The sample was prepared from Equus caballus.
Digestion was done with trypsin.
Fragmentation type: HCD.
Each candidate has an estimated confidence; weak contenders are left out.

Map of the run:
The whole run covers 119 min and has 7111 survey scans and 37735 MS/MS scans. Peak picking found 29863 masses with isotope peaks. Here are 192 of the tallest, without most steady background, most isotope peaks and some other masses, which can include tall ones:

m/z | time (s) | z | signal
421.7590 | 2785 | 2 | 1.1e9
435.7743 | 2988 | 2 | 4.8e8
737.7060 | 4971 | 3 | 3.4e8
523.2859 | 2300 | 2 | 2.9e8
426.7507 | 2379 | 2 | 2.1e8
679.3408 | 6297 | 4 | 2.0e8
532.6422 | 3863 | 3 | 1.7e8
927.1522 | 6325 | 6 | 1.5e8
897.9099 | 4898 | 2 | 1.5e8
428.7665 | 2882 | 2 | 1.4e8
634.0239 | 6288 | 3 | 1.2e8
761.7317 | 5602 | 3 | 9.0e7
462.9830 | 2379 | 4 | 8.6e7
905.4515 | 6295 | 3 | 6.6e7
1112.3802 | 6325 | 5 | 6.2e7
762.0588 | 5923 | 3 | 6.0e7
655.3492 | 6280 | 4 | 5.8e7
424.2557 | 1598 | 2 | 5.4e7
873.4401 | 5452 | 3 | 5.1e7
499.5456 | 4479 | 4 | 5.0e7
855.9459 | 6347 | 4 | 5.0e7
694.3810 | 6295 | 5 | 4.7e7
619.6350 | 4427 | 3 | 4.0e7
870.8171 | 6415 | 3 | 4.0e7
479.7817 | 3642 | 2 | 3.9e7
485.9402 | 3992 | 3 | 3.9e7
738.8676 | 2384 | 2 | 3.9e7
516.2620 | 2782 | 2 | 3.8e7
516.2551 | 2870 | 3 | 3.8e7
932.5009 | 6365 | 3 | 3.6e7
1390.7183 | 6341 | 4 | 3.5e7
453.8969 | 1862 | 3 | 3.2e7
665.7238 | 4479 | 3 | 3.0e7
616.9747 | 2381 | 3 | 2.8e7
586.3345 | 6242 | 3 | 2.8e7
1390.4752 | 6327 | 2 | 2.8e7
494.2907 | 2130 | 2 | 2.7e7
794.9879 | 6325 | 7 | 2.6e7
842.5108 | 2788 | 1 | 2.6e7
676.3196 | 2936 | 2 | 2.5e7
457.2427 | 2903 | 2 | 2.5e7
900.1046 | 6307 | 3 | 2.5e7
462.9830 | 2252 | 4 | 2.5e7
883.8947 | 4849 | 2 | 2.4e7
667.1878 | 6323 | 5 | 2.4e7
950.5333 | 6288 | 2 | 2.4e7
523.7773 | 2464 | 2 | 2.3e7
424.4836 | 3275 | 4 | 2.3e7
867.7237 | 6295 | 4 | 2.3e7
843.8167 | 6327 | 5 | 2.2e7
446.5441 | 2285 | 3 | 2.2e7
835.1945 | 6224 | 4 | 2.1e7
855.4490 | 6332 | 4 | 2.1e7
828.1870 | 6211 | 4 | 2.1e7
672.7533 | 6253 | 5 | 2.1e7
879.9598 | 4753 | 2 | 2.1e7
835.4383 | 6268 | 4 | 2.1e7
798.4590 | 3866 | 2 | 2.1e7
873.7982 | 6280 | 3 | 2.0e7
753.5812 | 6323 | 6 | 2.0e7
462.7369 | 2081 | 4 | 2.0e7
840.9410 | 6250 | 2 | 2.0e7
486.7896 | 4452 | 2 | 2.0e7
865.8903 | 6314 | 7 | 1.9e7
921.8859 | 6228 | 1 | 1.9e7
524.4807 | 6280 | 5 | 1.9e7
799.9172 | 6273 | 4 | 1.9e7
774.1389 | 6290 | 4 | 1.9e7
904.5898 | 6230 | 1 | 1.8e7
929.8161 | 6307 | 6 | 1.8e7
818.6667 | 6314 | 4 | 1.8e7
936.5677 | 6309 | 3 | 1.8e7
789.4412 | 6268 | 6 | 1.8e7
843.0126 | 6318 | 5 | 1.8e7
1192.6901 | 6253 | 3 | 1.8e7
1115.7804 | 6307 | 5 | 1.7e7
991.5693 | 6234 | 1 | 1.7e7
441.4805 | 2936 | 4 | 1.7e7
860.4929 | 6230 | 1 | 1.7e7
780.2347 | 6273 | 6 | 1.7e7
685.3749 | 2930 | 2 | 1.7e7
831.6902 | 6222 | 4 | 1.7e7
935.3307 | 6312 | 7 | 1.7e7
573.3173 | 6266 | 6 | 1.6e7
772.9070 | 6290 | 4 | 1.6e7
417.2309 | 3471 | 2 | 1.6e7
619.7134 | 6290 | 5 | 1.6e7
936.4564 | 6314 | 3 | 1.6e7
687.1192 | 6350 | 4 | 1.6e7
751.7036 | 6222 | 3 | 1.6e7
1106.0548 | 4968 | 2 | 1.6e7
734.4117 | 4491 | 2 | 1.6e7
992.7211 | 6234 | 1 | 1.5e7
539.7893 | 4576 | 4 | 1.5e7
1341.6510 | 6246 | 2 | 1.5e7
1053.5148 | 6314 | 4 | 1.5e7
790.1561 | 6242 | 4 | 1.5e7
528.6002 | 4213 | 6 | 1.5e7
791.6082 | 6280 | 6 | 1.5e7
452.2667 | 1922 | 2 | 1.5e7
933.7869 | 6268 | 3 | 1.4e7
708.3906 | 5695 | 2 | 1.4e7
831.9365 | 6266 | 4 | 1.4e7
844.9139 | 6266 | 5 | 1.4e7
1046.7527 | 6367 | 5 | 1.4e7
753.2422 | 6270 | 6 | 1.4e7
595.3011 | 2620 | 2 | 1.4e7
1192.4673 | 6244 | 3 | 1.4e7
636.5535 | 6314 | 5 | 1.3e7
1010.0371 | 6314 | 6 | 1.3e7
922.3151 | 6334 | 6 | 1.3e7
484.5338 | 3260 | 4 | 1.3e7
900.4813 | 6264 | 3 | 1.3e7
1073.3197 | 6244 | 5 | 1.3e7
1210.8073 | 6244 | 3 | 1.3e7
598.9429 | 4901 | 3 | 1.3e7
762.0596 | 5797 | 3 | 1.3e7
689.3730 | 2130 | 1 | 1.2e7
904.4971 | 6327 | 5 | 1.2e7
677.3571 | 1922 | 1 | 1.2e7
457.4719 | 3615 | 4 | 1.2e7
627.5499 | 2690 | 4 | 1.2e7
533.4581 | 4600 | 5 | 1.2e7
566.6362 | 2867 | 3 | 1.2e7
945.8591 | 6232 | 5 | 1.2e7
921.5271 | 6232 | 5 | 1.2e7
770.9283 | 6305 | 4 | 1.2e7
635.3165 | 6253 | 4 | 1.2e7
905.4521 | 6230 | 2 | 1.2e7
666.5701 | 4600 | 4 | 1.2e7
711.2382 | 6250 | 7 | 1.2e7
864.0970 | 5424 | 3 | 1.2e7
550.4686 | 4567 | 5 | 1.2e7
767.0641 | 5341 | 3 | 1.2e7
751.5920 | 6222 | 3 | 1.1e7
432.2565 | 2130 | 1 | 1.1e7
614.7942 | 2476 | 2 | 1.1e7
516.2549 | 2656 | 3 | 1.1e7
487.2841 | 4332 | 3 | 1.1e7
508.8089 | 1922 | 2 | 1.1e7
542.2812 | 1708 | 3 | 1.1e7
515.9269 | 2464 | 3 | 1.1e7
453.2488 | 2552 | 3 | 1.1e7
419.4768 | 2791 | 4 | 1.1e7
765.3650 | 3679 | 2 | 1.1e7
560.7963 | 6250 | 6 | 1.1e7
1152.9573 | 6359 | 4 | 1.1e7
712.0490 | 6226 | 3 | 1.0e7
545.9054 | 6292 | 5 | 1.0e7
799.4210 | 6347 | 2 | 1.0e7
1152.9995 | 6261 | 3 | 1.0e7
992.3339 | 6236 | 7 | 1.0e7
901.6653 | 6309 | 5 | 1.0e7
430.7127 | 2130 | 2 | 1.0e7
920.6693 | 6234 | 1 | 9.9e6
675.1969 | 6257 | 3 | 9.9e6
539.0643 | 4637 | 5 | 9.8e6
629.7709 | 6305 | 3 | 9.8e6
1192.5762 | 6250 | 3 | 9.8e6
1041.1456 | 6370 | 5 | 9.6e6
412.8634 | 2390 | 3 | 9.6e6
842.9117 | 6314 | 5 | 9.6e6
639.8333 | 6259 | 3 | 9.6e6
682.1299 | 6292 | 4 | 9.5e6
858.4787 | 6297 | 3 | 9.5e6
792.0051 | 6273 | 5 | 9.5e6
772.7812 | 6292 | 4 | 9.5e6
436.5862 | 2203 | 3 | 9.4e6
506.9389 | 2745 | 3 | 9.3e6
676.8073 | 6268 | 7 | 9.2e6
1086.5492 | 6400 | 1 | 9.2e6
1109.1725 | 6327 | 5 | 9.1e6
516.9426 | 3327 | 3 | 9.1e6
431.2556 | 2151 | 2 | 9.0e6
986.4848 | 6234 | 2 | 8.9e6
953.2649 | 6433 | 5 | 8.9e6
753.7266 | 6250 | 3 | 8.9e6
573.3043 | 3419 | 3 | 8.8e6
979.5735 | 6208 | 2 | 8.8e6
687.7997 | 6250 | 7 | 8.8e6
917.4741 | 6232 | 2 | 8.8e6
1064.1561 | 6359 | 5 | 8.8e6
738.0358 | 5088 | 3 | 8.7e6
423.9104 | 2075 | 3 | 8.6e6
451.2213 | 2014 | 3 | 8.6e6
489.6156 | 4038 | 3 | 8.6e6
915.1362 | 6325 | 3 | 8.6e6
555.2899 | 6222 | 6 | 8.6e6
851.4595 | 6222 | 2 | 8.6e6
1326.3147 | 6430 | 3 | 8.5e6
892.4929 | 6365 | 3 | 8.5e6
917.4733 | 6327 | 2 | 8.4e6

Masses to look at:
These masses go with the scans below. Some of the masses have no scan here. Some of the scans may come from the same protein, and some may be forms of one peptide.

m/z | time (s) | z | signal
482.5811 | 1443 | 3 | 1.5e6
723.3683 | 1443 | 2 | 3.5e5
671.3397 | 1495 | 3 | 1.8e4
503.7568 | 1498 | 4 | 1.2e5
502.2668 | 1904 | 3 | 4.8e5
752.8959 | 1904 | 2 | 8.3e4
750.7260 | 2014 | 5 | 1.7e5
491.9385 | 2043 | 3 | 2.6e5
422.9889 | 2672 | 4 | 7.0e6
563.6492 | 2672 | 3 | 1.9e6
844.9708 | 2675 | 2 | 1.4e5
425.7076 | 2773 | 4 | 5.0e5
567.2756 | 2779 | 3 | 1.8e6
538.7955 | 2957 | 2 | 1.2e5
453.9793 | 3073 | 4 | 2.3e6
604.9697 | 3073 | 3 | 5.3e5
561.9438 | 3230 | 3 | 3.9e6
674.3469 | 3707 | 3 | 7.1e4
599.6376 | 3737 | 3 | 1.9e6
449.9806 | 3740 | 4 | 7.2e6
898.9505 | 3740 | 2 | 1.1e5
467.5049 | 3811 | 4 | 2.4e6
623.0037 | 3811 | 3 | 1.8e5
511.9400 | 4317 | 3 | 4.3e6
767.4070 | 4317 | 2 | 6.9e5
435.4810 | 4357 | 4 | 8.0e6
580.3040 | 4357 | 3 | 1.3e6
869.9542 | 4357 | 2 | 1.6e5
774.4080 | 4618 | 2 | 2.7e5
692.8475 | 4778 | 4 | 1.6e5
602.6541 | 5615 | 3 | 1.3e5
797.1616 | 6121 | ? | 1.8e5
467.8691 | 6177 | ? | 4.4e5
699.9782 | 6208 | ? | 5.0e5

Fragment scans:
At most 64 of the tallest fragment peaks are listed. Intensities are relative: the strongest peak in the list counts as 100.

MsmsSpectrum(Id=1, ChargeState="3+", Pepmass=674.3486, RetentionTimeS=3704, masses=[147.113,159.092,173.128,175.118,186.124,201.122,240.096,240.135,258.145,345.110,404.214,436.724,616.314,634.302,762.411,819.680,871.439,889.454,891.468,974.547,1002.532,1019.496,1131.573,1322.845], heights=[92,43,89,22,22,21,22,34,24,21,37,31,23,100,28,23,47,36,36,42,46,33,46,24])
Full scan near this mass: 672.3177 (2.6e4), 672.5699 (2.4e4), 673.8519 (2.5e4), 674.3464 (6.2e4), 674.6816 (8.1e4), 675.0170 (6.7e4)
Proposed peptides:
* SSWRVVSSIEQKTEGAEK	90%
Protein: Tyrosine 3-monooxygenase/tryptophan 5-monooxygenase activation protein zeta (YWHAZ, A0A9L0SRR1)
Marked peaks:
147.113,y1
404.214,y4
634.302,y6
762.411,y7
1019.496,y9
616.314,b5
889.454,b8
1002.532,b9
1131.573,b10
258.145,y2-H2O
871.439,b8-H2O
173.128,internal-SI-CO
201.122,internal-SI
159.092,imm(W)

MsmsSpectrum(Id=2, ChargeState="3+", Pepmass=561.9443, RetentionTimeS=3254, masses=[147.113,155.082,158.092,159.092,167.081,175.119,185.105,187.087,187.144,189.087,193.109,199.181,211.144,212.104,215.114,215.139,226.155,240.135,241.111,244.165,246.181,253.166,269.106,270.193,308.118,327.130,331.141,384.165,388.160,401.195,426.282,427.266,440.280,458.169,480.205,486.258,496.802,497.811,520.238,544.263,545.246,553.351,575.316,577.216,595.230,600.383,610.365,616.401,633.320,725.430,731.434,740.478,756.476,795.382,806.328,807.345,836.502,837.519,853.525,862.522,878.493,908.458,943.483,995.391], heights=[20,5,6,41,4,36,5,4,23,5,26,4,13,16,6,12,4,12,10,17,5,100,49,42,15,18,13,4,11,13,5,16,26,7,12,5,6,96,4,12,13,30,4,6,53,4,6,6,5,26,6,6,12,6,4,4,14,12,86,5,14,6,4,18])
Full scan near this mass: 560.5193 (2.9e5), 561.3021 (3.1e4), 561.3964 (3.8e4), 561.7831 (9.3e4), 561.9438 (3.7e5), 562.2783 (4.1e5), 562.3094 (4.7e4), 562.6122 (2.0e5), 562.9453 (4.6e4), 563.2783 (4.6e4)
Proposed peptides:
* HMGPGDPNFDEKLVK	99%
Protein: Uterocalin (Q28388)
Marked peaks:
147.113,y1
246.181,y2
616.401,y5
731.434,y6
878.493,y7
269.106,b2
480.205,b5
595.230,b6
806.328,b8
308.118,b3-H2O
577.216,b6-H2O
241.111,a2

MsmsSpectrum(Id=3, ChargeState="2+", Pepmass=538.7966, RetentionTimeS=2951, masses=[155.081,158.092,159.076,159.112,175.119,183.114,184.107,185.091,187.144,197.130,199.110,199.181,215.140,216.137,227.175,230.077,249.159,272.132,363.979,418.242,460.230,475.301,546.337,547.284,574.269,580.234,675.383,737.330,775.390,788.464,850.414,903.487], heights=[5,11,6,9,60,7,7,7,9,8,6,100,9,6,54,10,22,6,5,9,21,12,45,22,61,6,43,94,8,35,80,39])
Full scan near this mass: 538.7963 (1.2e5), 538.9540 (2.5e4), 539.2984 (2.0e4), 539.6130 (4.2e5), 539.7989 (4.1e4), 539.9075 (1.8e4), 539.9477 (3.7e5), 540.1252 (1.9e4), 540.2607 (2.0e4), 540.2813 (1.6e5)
Proposed peptides:
* LLIYNGNNR	99%
Protein: Immmunoglobulin lambda light chain variable region (IGL, A0A0A1E6I7)
Marked peaks:
175.119,y1
460.230,y4
574.269,y5
737.330,y6
850.414,y7
227.175,b2
158.092,y1-NH3
272.132,y2-NH3
199.181,a2
Likely interfering peptide: AGTGVDNVDLEAATRK [z=3] - y4 475.301, y5 546.337, y6 675.383, y7 788.464, y8 903.487

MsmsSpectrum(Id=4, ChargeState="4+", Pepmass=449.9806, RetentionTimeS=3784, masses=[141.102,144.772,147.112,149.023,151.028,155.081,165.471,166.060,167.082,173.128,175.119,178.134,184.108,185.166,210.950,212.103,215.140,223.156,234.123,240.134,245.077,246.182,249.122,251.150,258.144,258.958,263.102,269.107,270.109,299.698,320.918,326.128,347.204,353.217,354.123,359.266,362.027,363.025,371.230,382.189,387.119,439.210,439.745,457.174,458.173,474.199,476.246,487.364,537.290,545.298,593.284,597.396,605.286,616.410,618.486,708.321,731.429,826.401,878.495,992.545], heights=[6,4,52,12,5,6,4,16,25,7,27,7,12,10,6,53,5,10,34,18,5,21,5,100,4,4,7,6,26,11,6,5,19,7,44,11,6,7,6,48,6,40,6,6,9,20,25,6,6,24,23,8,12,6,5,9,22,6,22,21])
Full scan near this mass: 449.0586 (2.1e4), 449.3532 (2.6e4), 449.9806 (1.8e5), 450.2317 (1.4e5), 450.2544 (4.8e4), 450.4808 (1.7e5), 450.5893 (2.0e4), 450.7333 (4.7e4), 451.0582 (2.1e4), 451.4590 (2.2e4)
Against scan 2, this peptide measures about 113.08 Da heavier. Recurring here: that scan's y1, y2, y5, y6 and y7. Shifted by that mass: scan 2's b2 to 382.189 (b3 here), b5 to 593.284 (b6 here), b6 to 708.321 (b7 here).
Proposed peptides:
* LHMGPGDPNFDEKLVK	99%
Protein: Uterocalin (Q28388)
Marked peaks:
147.112,y1
246.182,y2
359.266,y3
487.364,y4
616.410,y5
731.429,y6
878.495,y7
439.745,y7 2+
992.545,y8
545.298,y9 2+
251.150,b2
382.189,b3
439.210,b4
593.284,b6
708.321,b7
299.698,y5-H2O 2+
223.156,a2
155.081,internal-GP
184.108,internal-PN-CO
212.103,internal-PN
240.134,internal-EK-H2O
245.077,internal-DE
258.144,internal-EK
263.102,internal-FD
269.107,internal-HM
270.109,internal-PGD
326.128,internal-HMG
353.217,internal-EKL-H2O
371.230,internal-EKL
474.199,internal-DPNF

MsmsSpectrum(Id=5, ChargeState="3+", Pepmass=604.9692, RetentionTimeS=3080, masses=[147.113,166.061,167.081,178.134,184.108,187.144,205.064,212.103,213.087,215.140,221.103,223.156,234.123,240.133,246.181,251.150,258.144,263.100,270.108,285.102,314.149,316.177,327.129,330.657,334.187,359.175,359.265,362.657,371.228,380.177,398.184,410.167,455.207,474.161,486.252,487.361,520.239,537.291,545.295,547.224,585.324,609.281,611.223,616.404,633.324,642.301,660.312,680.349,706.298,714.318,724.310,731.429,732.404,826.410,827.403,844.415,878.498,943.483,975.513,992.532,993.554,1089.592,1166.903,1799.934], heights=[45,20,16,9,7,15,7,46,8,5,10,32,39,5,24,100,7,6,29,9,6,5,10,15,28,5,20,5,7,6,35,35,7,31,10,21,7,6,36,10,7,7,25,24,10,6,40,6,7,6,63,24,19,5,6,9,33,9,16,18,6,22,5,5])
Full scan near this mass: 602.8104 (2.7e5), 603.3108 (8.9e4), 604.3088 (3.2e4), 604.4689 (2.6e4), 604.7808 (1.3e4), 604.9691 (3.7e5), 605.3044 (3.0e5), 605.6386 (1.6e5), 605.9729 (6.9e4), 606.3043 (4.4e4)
Compared with scan 4, the neutral mass is about 15.99 Da heavier. The peaks in common include that scan's y2, y3, y4, y5, y6, y7, y8 and y9 2+. Shifted by that mass: that scan's b3 to 398.184, b4 to 455.207, b6 to 609.281, b7 to 724.310.
Proposed peptides:
* LHM[Oxidation]GPGDPNFDEKLVK	99%
Protein: Uterocalin (Q28388)
Marked peaks:
147.113,y1
246.181,y2
359.265,y3
487.361,y4
616.404,y5
731.429,y6
878.498,y7
992.532,y8
1089.592,y9
545.295,y9 2+
251.150,b2
398.184,b3
455.207,b4
609.281,b6
724.310,b7
362.657,b7 2+
975.513,y8-NH3
334.187,b3-CH4SO
380.177,b3-H2O
660.312,b7-CH4SO
706.298,b7-H2O
223.156,a2
184.108,internal-PN-CO
205.064,internal-M[Oxidation]G
212.103,internal-PN
213.087,internal-DP
240.133,internal-EK-H2O
258.144,internal-EK
263.100,internal-FD
270.108,internal-PGD
285.102,internal-HM[Oxidation]
327.129,internal-DPN
371.228,internal-EKL
486.252,internal-DEKL
520.239,internal-FDEK

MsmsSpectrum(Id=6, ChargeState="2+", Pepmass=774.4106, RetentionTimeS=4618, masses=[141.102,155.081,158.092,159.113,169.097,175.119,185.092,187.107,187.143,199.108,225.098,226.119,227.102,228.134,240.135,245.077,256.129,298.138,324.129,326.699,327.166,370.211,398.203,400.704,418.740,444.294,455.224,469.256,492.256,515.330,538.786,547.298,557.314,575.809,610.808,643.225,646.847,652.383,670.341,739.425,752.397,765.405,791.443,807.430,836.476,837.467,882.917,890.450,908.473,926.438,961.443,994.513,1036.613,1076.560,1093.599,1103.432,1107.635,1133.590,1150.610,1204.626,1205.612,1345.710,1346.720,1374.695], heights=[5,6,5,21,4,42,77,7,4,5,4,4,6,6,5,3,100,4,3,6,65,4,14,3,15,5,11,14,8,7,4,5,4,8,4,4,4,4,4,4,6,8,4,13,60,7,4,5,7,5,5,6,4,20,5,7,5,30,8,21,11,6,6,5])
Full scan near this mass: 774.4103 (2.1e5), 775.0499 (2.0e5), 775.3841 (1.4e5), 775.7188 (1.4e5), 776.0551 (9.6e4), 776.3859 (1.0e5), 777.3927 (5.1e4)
Proposed peptides:
* [Acetyl]-AAAAAGPATAQRFFR	99%
Protein: Protein SGT1 homolog (SUGT1, L7MR83)
Marked peaks:
175.119,y1
469.256,y3
1093.599,y9
547.298,y9 2+
1150.610,y10
575.809,y10 2+
646.847,y12 2+
185.092,b2
256.129,b3
327.166,b4
398.203,b5
455.224,b6
158.092,y1-NH3
807.430,y6-NH3
908.473,y7-NH3
1076.560,y9-NH3
538.786,y9-NH3 2+
1133.590,y10-NH3
1204.626,y11-NH3
1345.710,y13-H2O
228.134,a3
370.211,a5
765.405,prec-H2O 2+
141.102,internal-PA-CO
155.081,internal-GP
169.097,internal-PA
226.119,internal-AGP
1346.720,y13-H2O M+1

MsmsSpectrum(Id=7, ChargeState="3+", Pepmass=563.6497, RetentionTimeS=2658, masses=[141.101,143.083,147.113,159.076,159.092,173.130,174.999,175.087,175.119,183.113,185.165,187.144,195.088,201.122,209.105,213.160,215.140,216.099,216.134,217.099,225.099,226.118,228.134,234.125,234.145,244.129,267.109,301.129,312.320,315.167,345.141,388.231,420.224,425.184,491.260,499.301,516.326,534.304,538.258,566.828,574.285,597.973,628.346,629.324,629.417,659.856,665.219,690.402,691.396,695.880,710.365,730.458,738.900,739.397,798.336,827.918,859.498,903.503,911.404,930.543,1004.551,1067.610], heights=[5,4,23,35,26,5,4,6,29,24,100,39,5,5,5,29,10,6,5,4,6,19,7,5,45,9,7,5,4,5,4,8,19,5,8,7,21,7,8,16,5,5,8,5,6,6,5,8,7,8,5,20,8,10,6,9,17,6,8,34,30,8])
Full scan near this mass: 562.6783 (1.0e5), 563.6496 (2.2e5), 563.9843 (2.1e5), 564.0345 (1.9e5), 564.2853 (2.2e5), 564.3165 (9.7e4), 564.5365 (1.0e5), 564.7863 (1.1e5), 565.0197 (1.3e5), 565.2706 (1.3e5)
Proposed peptides:
* VLSAADKTNVKAAWSK	99%
Protein: Hemoglobin subunit alpha (HBA, P01958) (or a close relative)
Marked peaks:
147.113,y1
234.145,y2
420.224,y3
491.260,y4
690.402,y6
903.503,y8
1004.551,y9
566.828,y10 2+
659.856,y12 2+
738.900,y14 2+
213.160,b2
216.134,y2-H2O
185.165,a2
143.083,internal-AA
159.076,internal-SA
173.130,internal-LS-CO
183.113,internal-LS-H2O
201.122,internal-LS
216.099,internal-TN
244.129,internal-DK
315.167,internal-ADK
345.141,internal-SAAD
159.092,imm(W)
739.397,y14 2+ M+1

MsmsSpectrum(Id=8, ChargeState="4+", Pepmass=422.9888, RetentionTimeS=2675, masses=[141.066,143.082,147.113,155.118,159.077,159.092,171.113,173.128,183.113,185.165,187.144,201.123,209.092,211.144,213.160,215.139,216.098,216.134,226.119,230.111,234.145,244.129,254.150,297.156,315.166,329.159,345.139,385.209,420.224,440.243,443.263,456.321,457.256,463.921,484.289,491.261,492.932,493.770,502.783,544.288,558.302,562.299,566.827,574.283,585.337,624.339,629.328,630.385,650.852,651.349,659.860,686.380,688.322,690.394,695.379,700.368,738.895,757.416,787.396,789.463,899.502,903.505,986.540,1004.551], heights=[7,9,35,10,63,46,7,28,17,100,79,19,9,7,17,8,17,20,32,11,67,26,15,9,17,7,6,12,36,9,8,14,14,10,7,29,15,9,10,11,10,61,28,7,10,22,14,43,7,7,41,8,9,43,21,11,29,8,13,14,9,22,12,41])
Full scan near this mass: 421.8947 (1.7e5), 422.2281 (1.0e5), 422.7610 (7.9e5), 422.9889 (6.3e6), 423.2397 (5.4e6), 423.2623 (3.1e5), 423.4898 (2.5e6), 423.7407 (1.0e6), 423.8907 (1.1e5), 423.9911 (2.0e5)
Same neutral mass as scan 7, in a different charge state and at about the same time. The peaks in common include scan 7's y3, y4, y6, y8, y9, y10 2+, y12 2+ and y14 2+.
Proposed peptides:
* VLSAADKTNVKAAWSK	99%
Protein: Hemoglobin subunit alpha (HBA, P01958) (or a close relative)
Marked peaks:
147.113,y1
234.145,y2
420.224,y3
491.261,y4
562.299,y5
690.394,y6
789.463,y7
903.505,y8
1004.551,y9
502.783,y9 2+
566.827,y10 2+
624.339,y11 2+
659.860,y12 2+
440.243,y12 3+
695.379,y13 2+
463.921,y13 3+
738.895,y14 2+
492.932,y14 3+
213.160,b2
216.134,y2-H2O
544.288,y5-H2O
986.540,y9-H2O
493.770,y9-H2O 2+
650.852,y12-H2O 2+
651.349,y12-NH3 2+
686.380,y13-H2O 2+
385.209,b8-NH3 2+
185.165,a2
141.066,internal-SA-H2O
143.082,internal-AA
159.077,internal-SA
173.128,internal-LS-CO
183.113,internal-LS-H2O
201.123,internal-LS
216.098,internal-TN
230.111,internal-SAA
244.129,internal-DK
315.166,internal-ADK
329.159,internal-AAW
345.139,internal-SAAD
443.263,internal-KTNV
457.256,internal-KAAW
159.092,imm(W)

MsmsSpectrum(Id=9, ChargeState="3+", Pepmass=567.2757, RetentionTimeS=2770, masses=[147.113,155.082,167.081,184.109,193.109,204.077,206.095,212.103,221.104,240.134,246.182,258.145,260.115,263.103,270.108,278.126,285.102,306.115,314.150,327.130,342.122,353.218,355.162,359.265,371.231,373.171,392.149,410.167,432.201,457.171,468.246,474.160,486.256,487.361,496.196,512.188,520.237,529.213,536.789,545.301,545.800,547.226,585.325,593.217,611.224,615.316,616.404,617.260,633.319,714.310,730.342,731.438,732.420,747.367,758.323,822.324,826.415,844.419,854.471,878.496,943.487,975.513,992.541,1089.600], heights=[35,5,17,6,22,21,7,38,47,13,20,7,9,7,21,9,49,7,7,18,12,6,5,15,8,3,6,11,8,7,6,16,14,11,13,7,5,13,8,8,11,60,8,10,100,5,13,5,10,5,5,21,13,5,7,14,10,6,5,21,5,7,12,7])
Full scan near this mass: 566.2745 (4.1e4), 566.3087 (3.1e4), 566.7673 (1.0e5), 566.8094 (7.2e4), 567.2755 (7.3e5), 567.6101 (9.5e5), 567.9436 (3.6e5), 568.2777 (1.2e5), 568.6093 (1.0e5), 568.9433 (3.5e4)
Against scan 2, the neutral mass is about 15.99 Da heavier. The peaks in common include scan 2's y1, y2, y5, y6 and y7. Shifted by that mass: scan 2's b2 to 285.102, b5 to 496.196, b6 to 611.224, b8 to 822.324.
Proposed peptides:
* HM[Oxidation]GPGDPNFDEKLVK	98%
Protein: Uterocalin (Q28388)
Marked peaks:
147.113,y1
246.182,y2
359.265,y3
487.361,y4
616.404,y5
731.438,y6
878.496,y7
992.541,y8
1089.600,y9
545.301,y9 2+
285.102,b2
342.122,b3
496.196,b5
611.224,b6
306.115,b6 2+
822.324,b8
975.513,y8-NH3
536.789,y9-NH3 2+
221.104,b2-CH4SO
278.126,b3-CH4SO
432.201,b5-CH4SO
547.226,b6-CH4SO
593.217,b6-H2O
758.323,b8-CH4SO
155.082,internal-GP
184.109,internal-PN-CO
212.103,internal-PN
240.134,internal-EK-H2O
258.145,internal-EK
263.103,internal-FD
270.108,internal-PGD
327.130,internal-DPN
353.218,internal-EKL-H2O
355.162,internal-DEK-H2O
371.231,internal-EKL
373.171,internal-DEK
392.149,internal-FDE
486.256,internal-DEKL
520.237,internal-FDEK

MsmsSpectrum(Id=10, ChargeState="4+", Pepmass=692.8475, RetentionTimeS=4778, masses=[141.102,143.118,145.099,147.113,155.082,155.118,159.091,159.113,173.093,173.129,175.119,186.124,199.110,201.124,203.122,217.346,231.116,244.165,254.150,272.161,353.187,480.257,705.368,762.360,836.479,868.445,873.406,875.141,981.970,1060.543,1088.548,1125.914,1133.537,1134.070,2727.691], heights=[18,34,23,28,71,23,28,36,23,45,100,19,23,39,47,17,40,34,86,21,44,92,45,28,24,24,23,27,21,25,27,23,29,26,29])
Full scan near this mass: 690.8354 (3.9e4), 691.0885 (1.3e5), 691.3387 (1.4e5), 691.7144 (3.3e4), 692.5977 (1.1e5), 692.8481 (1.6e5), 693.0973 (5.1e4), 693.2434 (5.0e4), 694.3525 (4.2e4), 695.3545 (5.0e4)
Proposed peptides:
* ATVMVYDDSNKRWLPAGTGPQAFSR selected as M+1	90%
Protein: Vasodilator-stimulated phosphoprotein (VASP, F6VZY5)
Marked peaks:
175.119,y1
480.257,y4
705.368,y6
353.187,y6 2+
1088.548,y11
173.093,b2
272.161,b3
155.082,b2-H2O
254.150,b3-H2O
145.099,a2
244.165,a3
173.129,internal-TV-CO
201.124,internal-TV
203.122,internal-VM-CO
231.116,internal-VM
159.091,imm(W)

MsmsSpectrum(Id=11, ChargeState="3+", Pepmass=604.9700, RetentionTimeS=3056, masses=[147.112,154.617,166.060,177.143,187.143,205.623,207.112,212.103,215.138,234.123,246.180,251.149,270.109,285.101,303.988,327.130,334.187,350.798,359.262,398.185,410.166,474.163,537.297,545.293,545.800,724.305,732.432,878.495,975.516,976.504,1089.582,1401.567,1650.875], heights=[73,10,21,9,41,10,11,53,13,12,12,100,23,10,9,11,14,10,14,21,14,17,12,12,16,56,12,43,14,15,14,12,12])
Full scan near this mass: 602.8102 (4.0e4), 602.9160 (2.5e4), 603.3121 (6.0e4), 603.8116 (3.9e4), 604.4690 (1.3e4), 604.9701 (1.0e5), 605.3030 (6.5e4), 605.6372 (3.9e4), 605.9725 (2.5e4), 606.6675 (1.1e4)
Same precursor as scan 5 and at about the same time. The peaks in common include scan 5's b3, b7, y1, y2, y3, y7, y9 and y9 2+.
Proposed peptides:
* LHM[Oxidation]GPGDPNFDEKLVK	90%
Protein: Uterocalin (Q28388)
Marked peaks:
147.112,y1
246.180,y2
359.262,y3
878.495,y7
1089.582,y9
545.293,y9 2+
251.149,b2
398.185,b3
724.305,b7
975.516,y8-NH3
334.187,b3-CH4SO
212.103,internal-PN
270.109,internal-PGD
285.101,internal-HM[Oxidation]
327.130,internal-DPN
545.800,y9 2+ M+1

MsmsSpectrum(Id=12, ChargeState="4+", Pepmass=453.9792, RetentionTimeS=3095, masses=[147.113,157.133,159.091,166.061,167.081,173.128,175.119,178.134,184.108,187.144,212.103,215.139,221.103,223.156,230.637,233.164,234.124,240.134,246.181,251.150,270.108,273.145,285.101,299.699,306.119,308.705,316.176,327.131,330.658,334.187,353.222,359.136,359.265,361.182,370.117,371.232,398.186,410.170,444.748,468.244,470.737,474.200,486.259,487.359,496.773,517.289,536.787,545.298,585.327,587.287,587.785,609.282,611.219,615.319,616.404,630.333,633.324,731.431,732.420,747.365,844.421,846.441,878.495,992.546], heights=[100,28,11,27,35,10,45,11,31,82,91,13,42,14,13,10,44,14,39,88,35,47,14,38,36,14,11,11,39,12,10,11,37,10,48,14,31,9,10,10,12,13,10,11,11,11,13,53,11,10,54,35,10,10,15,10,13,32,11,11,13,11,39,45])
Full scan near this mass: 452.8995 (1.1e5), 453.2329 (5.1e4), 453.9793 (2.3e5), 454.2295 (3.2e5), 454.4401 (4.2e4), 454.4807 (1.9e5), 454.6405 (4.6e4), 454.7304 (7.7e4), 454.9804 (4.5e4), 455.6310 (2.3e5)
The same neutral mass as scan 11, at another charge. The peaks in common include scan 11's b2, b3, y1, y2, y3, y7 and y9 2+.
Proposed peptides:
* LHM[Oxidation]GPGDPNFDEKLVK	98%
Protein: Uterocalin (Q28388)
Marked peaks:
147.113,y1
246.181,y2
359.265,y3
487.359,y4
616.404,y5
308.705,y5 2+
731.431,y6
878.495,y7
992.546,y8
496.773,y8 2+
545.298,y9 2+
251.150,b2
398.186,b3
609.282,b6
299.699,y5-H2O 2+
536.787,y9-NH3 2+
334.187,b3-CH4SO
223.156,a2
212.103,internal-GPG
270.108,internal-PGD
327.131,internal-DPN
359.136,internal-M[Oxidation]GPG
371.232,internal-EKL
474.200,internal-DPNF
486.259,internal-DEKL

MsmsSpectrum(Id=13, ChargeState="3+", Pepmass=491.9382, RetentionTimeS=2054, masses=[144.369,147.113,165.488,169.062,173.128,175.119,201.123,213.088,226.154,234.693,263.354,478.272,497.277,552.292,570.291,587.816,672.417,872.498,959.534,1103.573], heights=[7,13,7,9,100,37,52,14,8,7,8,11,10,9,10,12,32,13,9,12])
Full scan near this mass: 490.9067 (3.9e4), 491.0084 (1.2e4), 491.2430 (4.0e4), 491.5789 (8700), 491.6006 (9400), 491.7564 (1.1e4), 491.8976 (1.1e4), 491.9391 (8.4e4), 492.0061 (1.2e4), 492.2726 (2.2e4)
Proposed peptides:
* TVVAGSSEAAQKAVR	99%
Protein: DDAH family member 2, ADMA-independent (DDAH2, F6TY61)
Marked peaks:
175.119,y1
672.417,y6
872.498,y8
959.534,y9
1103.573,y11
552.292,y11 2+
587.816,y12 2+
201.123,b2
497.277,b6-H2O
173.128,a2

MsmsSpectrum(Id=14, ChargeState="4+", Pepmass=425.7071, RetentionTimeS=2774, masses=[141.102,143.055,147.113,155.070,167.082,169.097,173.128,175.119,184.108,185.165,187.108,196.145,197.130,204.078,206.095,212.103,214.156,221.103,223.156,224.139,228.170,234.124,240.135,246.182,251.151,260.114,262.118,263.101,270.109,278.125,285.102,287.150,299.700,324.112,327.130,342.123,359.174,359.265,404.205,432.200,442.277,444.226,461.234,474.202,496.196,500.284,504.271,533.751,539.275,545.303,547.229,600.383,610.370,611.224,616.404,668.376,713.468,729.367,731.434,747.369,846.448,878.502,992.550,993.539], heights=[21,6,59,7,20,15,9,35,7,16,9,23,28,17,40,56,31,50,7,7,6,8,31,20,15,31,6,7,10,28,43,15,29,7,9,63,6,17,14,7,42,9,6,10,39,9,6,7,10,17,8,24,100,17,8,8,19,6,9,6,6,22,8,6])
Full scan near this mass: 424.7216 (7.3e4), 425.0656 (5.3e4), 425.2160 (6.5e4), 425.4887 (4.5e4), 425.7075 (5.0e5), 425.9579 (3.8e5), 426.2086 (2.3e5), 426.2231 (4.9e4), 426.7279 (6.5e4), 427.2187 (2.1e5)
The same neutral mass as scan 9, in a different charge state and at about the same time. Recurring here: that scan's y1, y2, y3, y5, y6, y7, y8 and y9 2+.
Proposed peptides:
* HM[Oxidation]GPGDPNFDEKLVK	98%
Protein: Uterocalin (Q28388)
Marked peaks:
147.113,y1
246.182,y2
359.265,y3
616.404,y5
731.434,y6
878.502,y7
992.550,y8
545.303,y9 2+
285.102,b2
143.055,b2 2+
342.123,b3
496.196,b5
611.224,b6
228.170,y2-H2O
299.700,y5-H2O 2+
221.103,b2-CH4SO
278.125,b3-CH4SO
324.112,b3-H2O
432.200,b5-CH4SO
547.229,b6-CH4SO
212.103,internal-GPG
270.109,internal-PGD
327.130,internal-DPN
359.174,internal-PNF
474.202,internal-DPNF

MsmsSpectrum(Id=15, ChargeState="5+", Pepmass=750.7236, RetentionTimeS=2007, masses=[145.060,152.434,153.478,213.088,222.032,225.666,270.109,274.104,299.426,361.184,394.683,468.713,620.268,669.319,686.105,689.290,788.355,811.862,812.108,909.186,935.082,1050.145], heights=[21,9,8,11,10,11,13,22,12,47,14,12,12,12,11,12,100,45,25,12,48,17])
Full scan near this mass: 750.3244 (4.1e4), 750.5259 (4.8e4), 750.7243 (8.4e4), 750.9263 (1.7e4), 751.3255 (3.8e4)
Proposed peptides:
* SGEETPGSEAPGDKAAEEQGDDQDSEKSKPAGSDGER selected as M+2	25%
* SGEETPGSEAPGDKAAEEQGDDQ[Deamidated]DSEKSKPAGSDGER selected as M+1	15%
* SGEETPGSEAPGDKAAEEQ[Deamidated]GDDQDSEKSKPAGSDGER selected as M+1	15%
Protein: Heterogeneous nuclear ribonucleoprotein U-like protein 2 (HNRNPUL2, A0A9L0SV08), if the peptide is right
Marked peaks, taking the likeliest candidate:
361.184,y3
620.268,y6
788.355,y8
394.683,y8 2+
935.082,y27 3+
145.060,b2
274.104,b3
270.109,internal-PGD

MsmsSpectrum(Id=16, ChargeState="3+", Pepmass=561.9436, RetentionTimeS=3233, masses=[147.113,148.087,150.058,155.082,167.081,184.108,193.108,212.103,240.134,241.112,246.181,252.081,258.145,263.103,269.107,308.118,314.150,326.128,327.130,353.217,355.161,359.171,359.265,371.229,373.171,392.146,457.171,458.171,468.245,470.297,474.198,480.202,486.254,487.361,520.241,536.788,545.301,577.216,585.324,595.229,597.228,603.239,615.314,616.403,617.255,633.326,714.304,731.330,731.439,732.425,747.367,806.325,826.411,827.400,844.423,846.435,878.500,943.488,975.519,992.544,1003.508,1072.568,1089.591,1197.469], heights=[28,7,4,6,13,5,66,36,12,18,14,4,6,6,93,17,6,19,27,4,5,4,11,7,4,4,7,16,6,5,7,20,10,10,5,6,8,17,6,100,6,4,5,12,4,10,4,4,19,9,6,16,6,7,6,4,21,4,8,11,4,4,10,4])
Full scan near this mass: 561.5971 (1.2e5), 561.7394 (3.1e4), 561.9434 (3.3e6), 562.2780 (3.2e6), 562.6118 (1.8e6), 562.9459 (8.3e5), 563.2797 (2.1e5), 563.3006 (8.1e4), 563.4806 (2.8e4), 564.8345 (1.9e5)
The same precursor as scan 2 and at about the same time. Recurring here: that scan's b2, b5, b6, b8, y1, y2, y5 and y7.
Proposed peptides:
* HMGPGDPNFDEKLVK	99%
Protein: Uterocalin (Q28388)
Marked peaks:
147.113,y1
246.181,y2
359.265,y3
487.361,y4
616.403,y5
878.500,y7
992.544,y8
1089.591,y9
545.301,y9 2+
269.107,b2
326.128,b3
480.202,b5
595.229,b6
806.325,b8
1197.469,b11
975.519,y8-NH3
1072.568,y9-NH3
536.788,y9-NH3 2+
308.118,b3-H2O
577.216,b6-H2O
241.112,a2
155.082,internal-GP
184.108,internal-PN-CO
212.103,internal-PN
240.134,internal-EK-H2O
258.145,internal-EK
263.103,internal-FD
327.130,internal-DPN
353.217,internal-EKL-H2O
355.161,internal-DEK-H2O
359.171,internal-PNF
371.229,internal-EKL
373.171,internal-DEK
392.146,internal-FDE
470.297,internal-EKLV
474.198,internal-DPNF
486.254,internal-DEKL
520.241,internal-FDEK
603.239,internal-PNFDE

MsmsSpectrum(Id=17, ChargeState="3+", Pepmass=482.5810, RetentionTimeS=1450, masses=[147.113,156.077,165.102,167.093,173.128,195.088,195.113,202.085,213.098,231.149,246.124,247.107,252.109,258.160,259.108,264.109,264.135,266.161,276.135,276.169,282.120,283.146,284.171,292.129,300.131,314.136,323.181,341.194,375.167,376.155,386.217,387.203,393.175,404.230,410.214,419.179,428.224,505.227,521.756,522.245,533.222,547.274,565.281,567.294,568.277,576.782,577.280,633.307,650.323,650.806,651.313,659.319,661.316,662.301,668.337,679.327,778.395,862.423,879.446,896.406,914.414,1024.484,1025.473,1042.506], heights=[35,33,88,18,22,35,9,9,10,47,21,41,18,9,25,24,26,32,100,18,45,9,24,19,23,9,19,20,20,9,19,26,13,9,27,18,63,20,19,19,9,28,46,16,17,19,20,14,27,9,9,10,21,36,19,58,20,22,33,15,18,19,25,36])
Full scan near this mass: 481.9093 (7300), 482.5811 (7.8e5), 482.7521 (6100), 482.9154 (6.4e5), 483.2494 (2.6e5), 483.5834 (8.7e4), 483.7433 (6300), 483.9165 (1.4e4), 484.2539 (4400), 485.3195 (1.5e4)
Proposed peptides:
* KFQYTVNHSGHK	99%
Protein: Uterocalin (Q28388)
Marked peaks:
147.113,y1
284.171,y2
341.194,y3
428.224,y4
565.281,y5
283.146,y5 2+
679.327,y6
778.395,y7
879.446,y8
1042.506,y9
521.756,y9 2+
659.319,y11 2+
276.169,b2
404.230,b3
567.294,b4
668.337,b5
650.323,b11 2+
266.161,y2-H2O
323.181,y3-H2O
410.214,y4-H2O
547.274,y5-H2O
661.316,y6-H2O
662.301,y6-NH3
862.423,y8-NH3
1024.484,y9-H2O
1025.473,y9-NH3
576.782,y10-H2O 2+
577.280,y10-NH3 2+
650.806,y11-NH3 2+
258.160,b2-H2O
386.217,b3-H2O
387.203,b3-NH3
651.313,b5-NH3
167.093,internal-GH-CO
195.088,internal-GH
252.109,internal-NH
264.109,internal-HSG-H2O
264.135,internal-QY-CO
276.135,internal-FQ
282.120,internal-HSG
292.129,internal-QY
375.167,internal-QYT-H2O
393.175,internal-QYT
419.179,internal-HSGH

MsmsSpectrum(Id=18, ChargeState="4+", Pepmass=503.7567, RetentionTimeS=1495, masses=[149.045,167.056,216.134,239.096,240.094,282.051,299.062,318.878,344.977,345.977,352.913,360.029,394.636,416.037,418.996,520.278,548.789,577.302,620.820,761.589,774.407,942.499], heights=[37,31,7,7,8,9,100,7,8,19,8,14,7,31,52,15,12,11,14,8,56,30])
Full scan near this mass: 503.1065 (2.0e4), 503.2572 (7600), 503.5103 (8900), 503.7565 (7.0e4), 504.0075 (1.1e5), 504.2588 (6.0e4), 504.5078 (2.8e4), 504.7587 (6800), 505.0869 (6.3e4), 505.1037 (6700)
Proposed peptides:
* VSKQEEASGGPPAPKAESSR	90%
Protein: Vasodilator-stimulated phosphoprotein (VASP, F6VZY5)
Marked peaks:
774.407,y7
942.499,y9
520.278,y10 2+
548.789,y11 2+
577.302,y12 2+
620.820,y13 2+

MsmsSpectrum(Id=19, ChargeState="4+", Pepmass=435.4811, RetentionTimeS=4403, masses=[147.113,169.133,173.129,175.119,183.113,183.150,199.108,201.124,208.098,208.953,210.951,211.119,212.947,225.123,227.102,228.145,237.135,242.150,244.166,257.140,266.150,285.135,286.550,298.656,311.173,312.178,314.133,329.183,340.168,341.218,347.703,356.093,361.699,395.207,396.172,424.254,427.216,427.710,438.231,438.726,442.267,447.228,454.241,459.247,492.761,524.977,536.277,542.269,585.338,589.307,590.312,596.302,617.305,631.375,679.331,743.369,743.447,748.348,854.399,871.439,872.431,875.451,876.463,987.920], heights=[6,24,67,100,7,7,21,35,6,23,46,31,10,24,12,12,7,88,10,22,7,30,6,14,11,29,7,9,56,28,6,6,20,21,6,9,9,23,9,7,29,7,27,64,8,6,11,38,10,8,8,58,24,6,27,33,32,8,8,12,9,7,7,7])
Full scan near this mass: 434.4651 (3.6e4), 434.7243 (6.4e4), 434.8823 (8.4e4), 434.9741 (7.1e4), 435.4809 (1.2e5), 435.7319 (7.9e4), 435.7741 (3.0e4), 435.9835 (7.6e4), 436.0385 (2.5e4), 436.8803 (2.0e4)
Proposed peptides:
* IQVTPESLQFHFHR	99%
Protein: Uterocalin (Q28388)
Marked peaks:
175.119,y1
312.178,y2
459.247,y3
596.302,y4
298.656,y4 2+
743.369,y5
871.439,y6
492.761,y7 2+
536.277,y8 2+
242.150,b2
341.218,b3
442.267,b4
854.399,y6-NH3
427.710,y6-NH3 2+
225.123,b2-NH3
424.254,b4-H2O
173.129,internal-VT-CO
183.113,internal-VT-H2O
199.108,internal-TP
201.124,internal-VT
227.102,internal-PE
257.140,internal-FH-CO
285.135,internal-FH
311.173,internal-QVT-H2O
314.133,internal-PES
329.183,internal-QVT
427.216,internal-VTPE

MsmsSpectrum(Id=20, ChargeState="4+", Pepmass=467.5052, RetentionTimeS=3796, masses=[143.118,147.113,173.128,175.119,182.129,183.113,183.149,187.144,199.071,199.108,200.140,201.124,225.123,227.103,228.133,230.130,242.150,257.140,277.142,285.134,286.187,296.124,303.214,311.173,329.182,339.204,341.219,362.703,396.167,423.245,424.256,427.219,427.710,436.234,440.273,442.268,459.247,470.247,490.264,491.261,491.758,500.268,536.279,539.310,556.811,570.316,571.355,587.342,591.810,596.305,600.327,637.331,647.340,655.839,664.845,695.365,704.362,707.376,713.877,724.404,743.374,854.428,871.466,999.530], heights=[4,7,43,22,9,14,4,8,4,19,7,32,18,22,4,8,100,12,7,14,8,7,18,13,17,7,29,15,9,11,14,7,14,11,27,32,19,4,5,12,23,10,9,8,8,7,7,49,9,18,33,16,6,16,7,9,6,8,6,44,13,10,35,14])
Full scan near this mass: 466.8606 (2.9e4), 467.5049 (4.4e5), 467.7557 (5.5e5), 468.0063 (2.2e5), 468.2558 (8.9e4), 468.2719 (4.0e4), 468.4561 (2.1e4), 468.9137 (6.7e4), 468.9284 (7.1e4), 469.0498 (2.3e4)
Compared with scan 19, this peptide measures about 128.10 Da heavier. The peaks in common include scan 19's b2, b3 and b4. Moved by the same mass, divided by the ion's charge: that scan's y1 to 303.214 (y2 here), y2 to 440.273 (y3 here), y3 to 587.342 (y4 here), y4 to 724.404 (y5 here), y4 2+ to 362.703 (y5 2+ here).
Proposed peptides:
* IQVTPESLQFHFHRK	99%
Protein: Uterocalin (Q28388)
Marked peaks:
147.113,y1
303.214,y2
440.273,y3
587.342,y4
724.404,y5
362.703,y5 2+
871.466,y6
436.234,y6 2+
999.530,y7
500.268,y7 2+
556.811,y8 2+
600.327,y9 2+
664.845,y10 2+
242.150,b2
341.219,b3
442.268,b4
539.310,b5
286.187,y2-NH3
423.245,y3-NH3
570.316,y4-NH3
707.376,y5-NH3
491.758,y7-NH3 2+
591.810,y9-NH3 2+
655.839,y10-H2O 2+
704.362,y11-H2O 2+
225.123,b2-NH3
424.256,b4-H2O
173.128,internal-VT-CO
183.113,internal-VT-H2O
199.108,internal-TP
200.140,internal-QV-CO
201.124,internal-VT
227.103,internal-PE
228.133,internal-QV
257.140,internal-FH-CO
285.134,internal-FH
311.173,internal-QVT-H2O
329.182,internal-QVT
427.219,internal-VTPE

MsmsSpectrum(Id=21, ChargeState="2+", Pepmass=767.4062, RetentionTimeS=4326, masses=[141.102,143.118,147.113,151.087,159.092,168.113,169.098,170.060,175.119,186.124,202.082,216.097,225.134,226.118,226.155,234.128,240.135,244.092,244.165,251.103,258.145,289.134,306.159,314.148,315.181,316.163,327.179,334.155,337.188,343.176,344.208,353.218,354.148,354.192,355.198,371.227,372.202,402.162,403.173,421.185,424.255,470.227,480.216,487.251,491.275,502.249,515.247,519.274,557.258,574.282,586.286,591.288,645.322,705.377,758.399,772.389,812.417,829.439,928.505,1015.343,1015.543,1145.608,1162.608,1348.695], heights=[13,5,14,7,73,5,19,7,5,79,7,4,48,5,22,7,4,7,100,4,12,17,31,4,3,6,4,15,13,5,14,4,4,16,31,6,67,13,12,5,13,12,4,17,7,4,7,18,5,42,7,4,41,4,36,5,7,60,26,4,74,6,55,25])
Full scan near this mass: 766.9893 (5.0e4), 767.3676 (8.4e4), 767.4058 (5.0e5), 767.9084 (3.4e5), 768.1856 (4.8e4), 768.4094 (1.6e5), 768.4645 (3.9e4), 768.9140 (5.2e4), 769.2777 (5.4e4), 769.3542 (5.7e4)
Proposed peptides:
* GKWFSVALASNEPK	99%
Protein: Uterocalin (Q28388)
Marked peaks:
147.113,y1
244.165,y2
487.251,y4
574.282,y5
645.322,y6
758.399,y7
829.439,y8
928.505,y9
1015.543,y10
1162.608,y11
1348.695,y12
186.124,b2
372.202,b3
519.274,b4
705.377,b6
226.155,y2-H2O
355.198,y3-H2O
470.227,y4-NH3
557.258,y5-NH3
812.417,y8-NH3
168.113,b2-H2O
169.098,b2-NH3
354.192,b3-H2O
502.249,b4-NH3
344.208,a3
491.275,a4
202.082,internal-SN
216.097,internal-NE-CO
240.135,internal-SVA-H2O
244.092,internal-NE
258.145,internal-SVA
306.159,internal-WF-CO
315.181,internal-KW
334.155,internal-WF
371.227,internal-SVAL
402.162,internal-ASNE
421.185,internal-WFS
159.092,imm(W)

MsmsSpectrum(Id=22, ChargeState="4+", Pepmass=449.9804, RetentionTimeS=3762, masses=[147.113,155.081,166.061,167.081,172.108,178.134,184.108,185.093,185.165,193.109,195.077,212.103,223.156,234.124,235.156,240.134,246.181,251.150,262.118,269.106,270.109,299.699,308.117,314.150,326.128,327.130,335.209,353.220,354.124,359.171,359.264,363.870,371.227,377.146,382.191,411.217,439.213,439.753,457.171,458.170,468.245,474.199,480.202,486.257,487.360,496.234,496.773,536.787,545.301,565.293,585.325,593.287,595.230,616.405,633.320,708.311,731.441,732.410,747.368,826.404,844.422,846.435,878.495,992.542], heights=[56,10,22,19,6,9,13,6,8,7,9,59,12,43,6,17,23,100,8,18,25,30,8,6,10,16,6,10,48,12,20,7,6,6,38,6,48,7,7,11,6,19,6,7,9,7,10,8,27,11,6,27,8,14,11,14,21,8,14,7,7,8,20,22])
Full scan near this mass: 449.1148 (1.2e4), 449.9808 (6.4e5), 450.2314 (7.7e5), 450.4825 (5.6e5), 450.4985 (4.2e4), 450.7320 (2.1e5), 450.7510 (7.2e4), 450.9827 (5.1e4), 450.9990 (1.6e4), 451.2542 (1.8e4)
The same precursor as scan 4 and at about the same time. The peaks in common include scan 4's y2, y3, y4, y5, y7, y7 2+, y8 and y9 2+.
Proposed peptides:
* LHMGPGDPNFDEKLVK	99%
Protein: Uterocalin (Q28388)
Marked peaks:
147.113,y1
246.181,y2
359.264,y3
487.360,y4
616.405,y5
878.495,y7
439.753,y7 2+
992.542,y8
496.773,y8 2+
545.301,y9 2+
363.870,y9 3+
251.150,b2
382.191,b3
439.213,b4
593.287,b6
708.311,b7
299.699,y5-H2O 2+
536.787,y9-NH3 2+
223.156,a2
411.217,a4
565.293,a6
155.081,internal-GP
184.108,internal-PN-CO
212.103,internal-PN
234.124,internal-NF-CO
262.118,internal-NF
269.106,internal-HM
270.109,internal-PGD
326.128,internal-HMG
327.130,internal-DPN
353.220,internal-EKL-H2O
359.171,internal-PNF
371.227,internal-EKL
377.146,internal-NFD
474.199,internal-DPNF
486.257,internal-DEKL

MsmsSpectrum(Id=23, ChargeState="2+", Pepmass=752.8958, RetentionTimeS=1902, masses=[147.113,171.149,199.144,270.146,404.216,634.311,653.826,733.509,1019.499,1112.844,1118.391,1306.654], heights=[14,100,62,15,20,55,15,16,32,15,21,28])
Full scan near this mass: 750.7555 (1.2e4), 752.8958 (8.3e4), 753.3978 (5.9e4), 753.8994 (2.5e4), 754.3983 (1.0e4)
Relative to scan 1, this peptide measures about 516.25 Da lighter. Recurring here: that scan's y1, y4, y6 and y9.
Proposed peptides:
* VVSSIEQKTEGAEK	90%
Protein: Tyrosine 3-monooxygenase/tryptophan 5-monooxygenase activation protein zeta (YWHAZ, A0A9L0SRR1)
Marked peaks:
147.113,y1
404.216,y4
634.311,y6
1019.499,y9
1306.654,y12
653.826,y12 2+
199.144,b2
171.149,a2

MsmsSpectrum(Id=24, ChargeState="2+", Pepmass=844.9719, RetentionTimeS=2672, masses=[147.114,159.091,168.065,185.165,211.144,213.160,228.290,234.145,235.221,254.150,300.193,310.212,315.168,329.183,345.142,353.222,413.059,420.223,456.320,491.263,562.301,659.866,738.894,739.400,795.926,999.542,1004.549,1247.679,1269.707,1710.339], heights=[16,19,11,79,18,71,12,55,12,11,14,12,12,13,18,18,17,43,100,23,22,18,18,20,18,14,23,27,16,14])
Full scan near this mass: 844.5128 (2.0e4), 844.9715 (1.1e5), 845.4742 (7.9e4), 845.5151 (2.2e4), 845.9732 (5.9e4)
Same neutral mass as scan 7, at another charge and at about the same time. Recurring here: that scan's b2, y1, y2, y3, y4, y9, y12 2+ and y14 2+.
Proposed peptides:
* VLSAADKTNVKAAWSK	99%
Protein: Hemoglobin subunit alpha (HBA, P01958) (or a close relative)
Marked peaks:
147.114,y1
234.145,y2
420.223,y3
491.263,y4
562.301,y5
1004.549,y9
1247.679,y11
659.866,y12 2+
738.894,y14 2+
213.160,b2
300.193,b3
999.542,b10
1269.707,b13
353.222,b4-H2O
185.165,a2
315.168,internal-ADK
345.142,internal-SAAD
159.091,imm(W)
739.400,y14 2+ M+1

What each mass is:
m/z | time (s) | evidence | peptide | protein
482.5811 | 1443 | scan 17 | KFQYTVNHSGHK | Uterocalin (Q28388)
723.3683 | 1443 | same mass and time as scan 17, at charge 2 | KFQYTVNHSGHK | Uterocalin (Q28388)
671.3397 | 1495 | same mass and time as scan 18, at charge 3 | VSKQEEASGGPPAPKAESSR | VASP
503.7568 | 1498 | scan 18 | VSKQEEASGGPPAPKAESSR | VASP
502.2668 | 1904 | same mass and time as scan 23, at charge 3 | VVSSIEQKTEGAEK | YWHAZ
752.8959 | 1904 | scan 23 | VVSSIEQKTEGAEK | YWHAZ
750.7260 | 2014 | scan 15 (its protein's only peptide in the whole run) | SGEETPGSEAPGDKAAEEQGDDQDSEKSKPAGSDGER selected as M+2 (only a guess) | HNRNPUL2, if the peptide is right (rests on one peptide)
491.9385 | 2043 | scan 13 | TVVAGSSEAAQKAVR | DDAH2
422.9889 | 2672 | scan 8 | VLSAADKTNVKAAWSK | HBA (or a close relative)
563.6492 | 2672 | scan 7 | VLSAADKTNVKAAWSK | HBA (or a close relative)
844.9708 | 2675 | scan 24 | VLSAADKTNVKAAWSK | HBA (or a close relative)
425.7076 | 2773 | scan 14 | HM[Oxidation]GPGDPNFDEKLVK | Uterocalin (Q28388)
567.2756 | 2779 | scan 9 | HM[Oxidation]GPGDPNFDEKLVK | Uterocalin (Q28388)
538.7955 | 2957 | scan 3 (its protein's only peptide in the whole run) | LLIYNGNNR | IGL (rests on one peptide)
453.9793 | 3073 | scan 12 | LHM[Oxidation]GPGDPNFDEKLVK | Uterocalin (Q28388)
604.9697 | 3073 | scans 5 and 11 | LHM[Oxidation]GPGDPNFDEKLVK | Uterocalin (Q28388)
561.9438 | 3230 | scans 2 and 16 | HMGPGDPNFDEKLVK | Uterocalin (Q28388)
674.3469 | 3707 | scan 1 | SSWRVVSSIEQKTEGAEK | YWHAZ
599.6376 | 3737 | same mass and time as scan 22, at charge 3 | LHMGPGDPNFDEKLVK | Uterocalin (Q28388)
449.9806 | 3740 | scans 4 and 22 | LHMGPGDPNFDEKLVK | Uterocalin (Q28388)
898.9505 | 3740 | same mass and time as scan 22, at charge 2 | LHMGPGDPNFDEKLVK | Uterocalin (Q28388)
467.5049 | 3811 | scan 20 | IQVTPESLQFHFHRK | Uterocalin (Q28388)
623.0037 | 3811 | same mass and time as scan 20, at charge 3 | IQVTPESLQFHFHRK | Uterocalin (Q28388)
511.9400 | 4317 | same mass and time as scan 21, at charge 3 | GKWFSVALASNEPK | Uterocalin (Q28388)
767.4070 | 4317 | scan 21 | GKWFSVALASNEPK | Uterocalin (Q28388)
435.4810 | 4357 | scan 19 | IQVTPESLQFHFHR | Uterocalin (Q28388)
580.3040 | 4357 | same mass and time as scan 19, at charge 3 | IQVTPESLQFHFHR | Uterocalin (Q28388)
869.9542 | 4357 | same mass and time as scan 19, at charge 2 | IQVTPESLQFHFHR | Uterocalin (Q28388)
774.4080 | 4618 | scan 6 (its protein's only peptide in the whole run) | [Acetyl]-AAAAAGPATAQRFFR | SUGT1 (rests on one peptide)
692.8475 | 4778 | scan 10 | ATVMVYDDSNKRWLPAGTGPQAFSR selected as M+1 | VASP
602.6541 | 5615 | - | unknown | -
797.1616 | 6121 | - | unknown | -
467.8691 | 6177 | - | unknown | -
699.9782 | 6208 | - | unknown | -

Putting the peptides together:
- Scans 1 and 23: 2 peptides of Tyrosine 3-monooxygenase/tryptophan 5-monooxygenase activation protein zeta (YWHAZ, A0A9L0SRR1). These scans cover residues 68-85 of its 256 residues.
- Scans 2, 4, 5, 9, 11, 12, 14, 16, 17, 19, 20, 21 and 22: 6 peptides of Uterocalin (Q28388). These scans cover residues 19-48, 63-77 and 95-106 of its 180 residues.
- Scans 10 and 18: 2 peptides of Vasodilator-stimulated phosphoprotein (VASP, F6VZY5). These scans cover residues 11-35 and 243-262 of its 385 residues.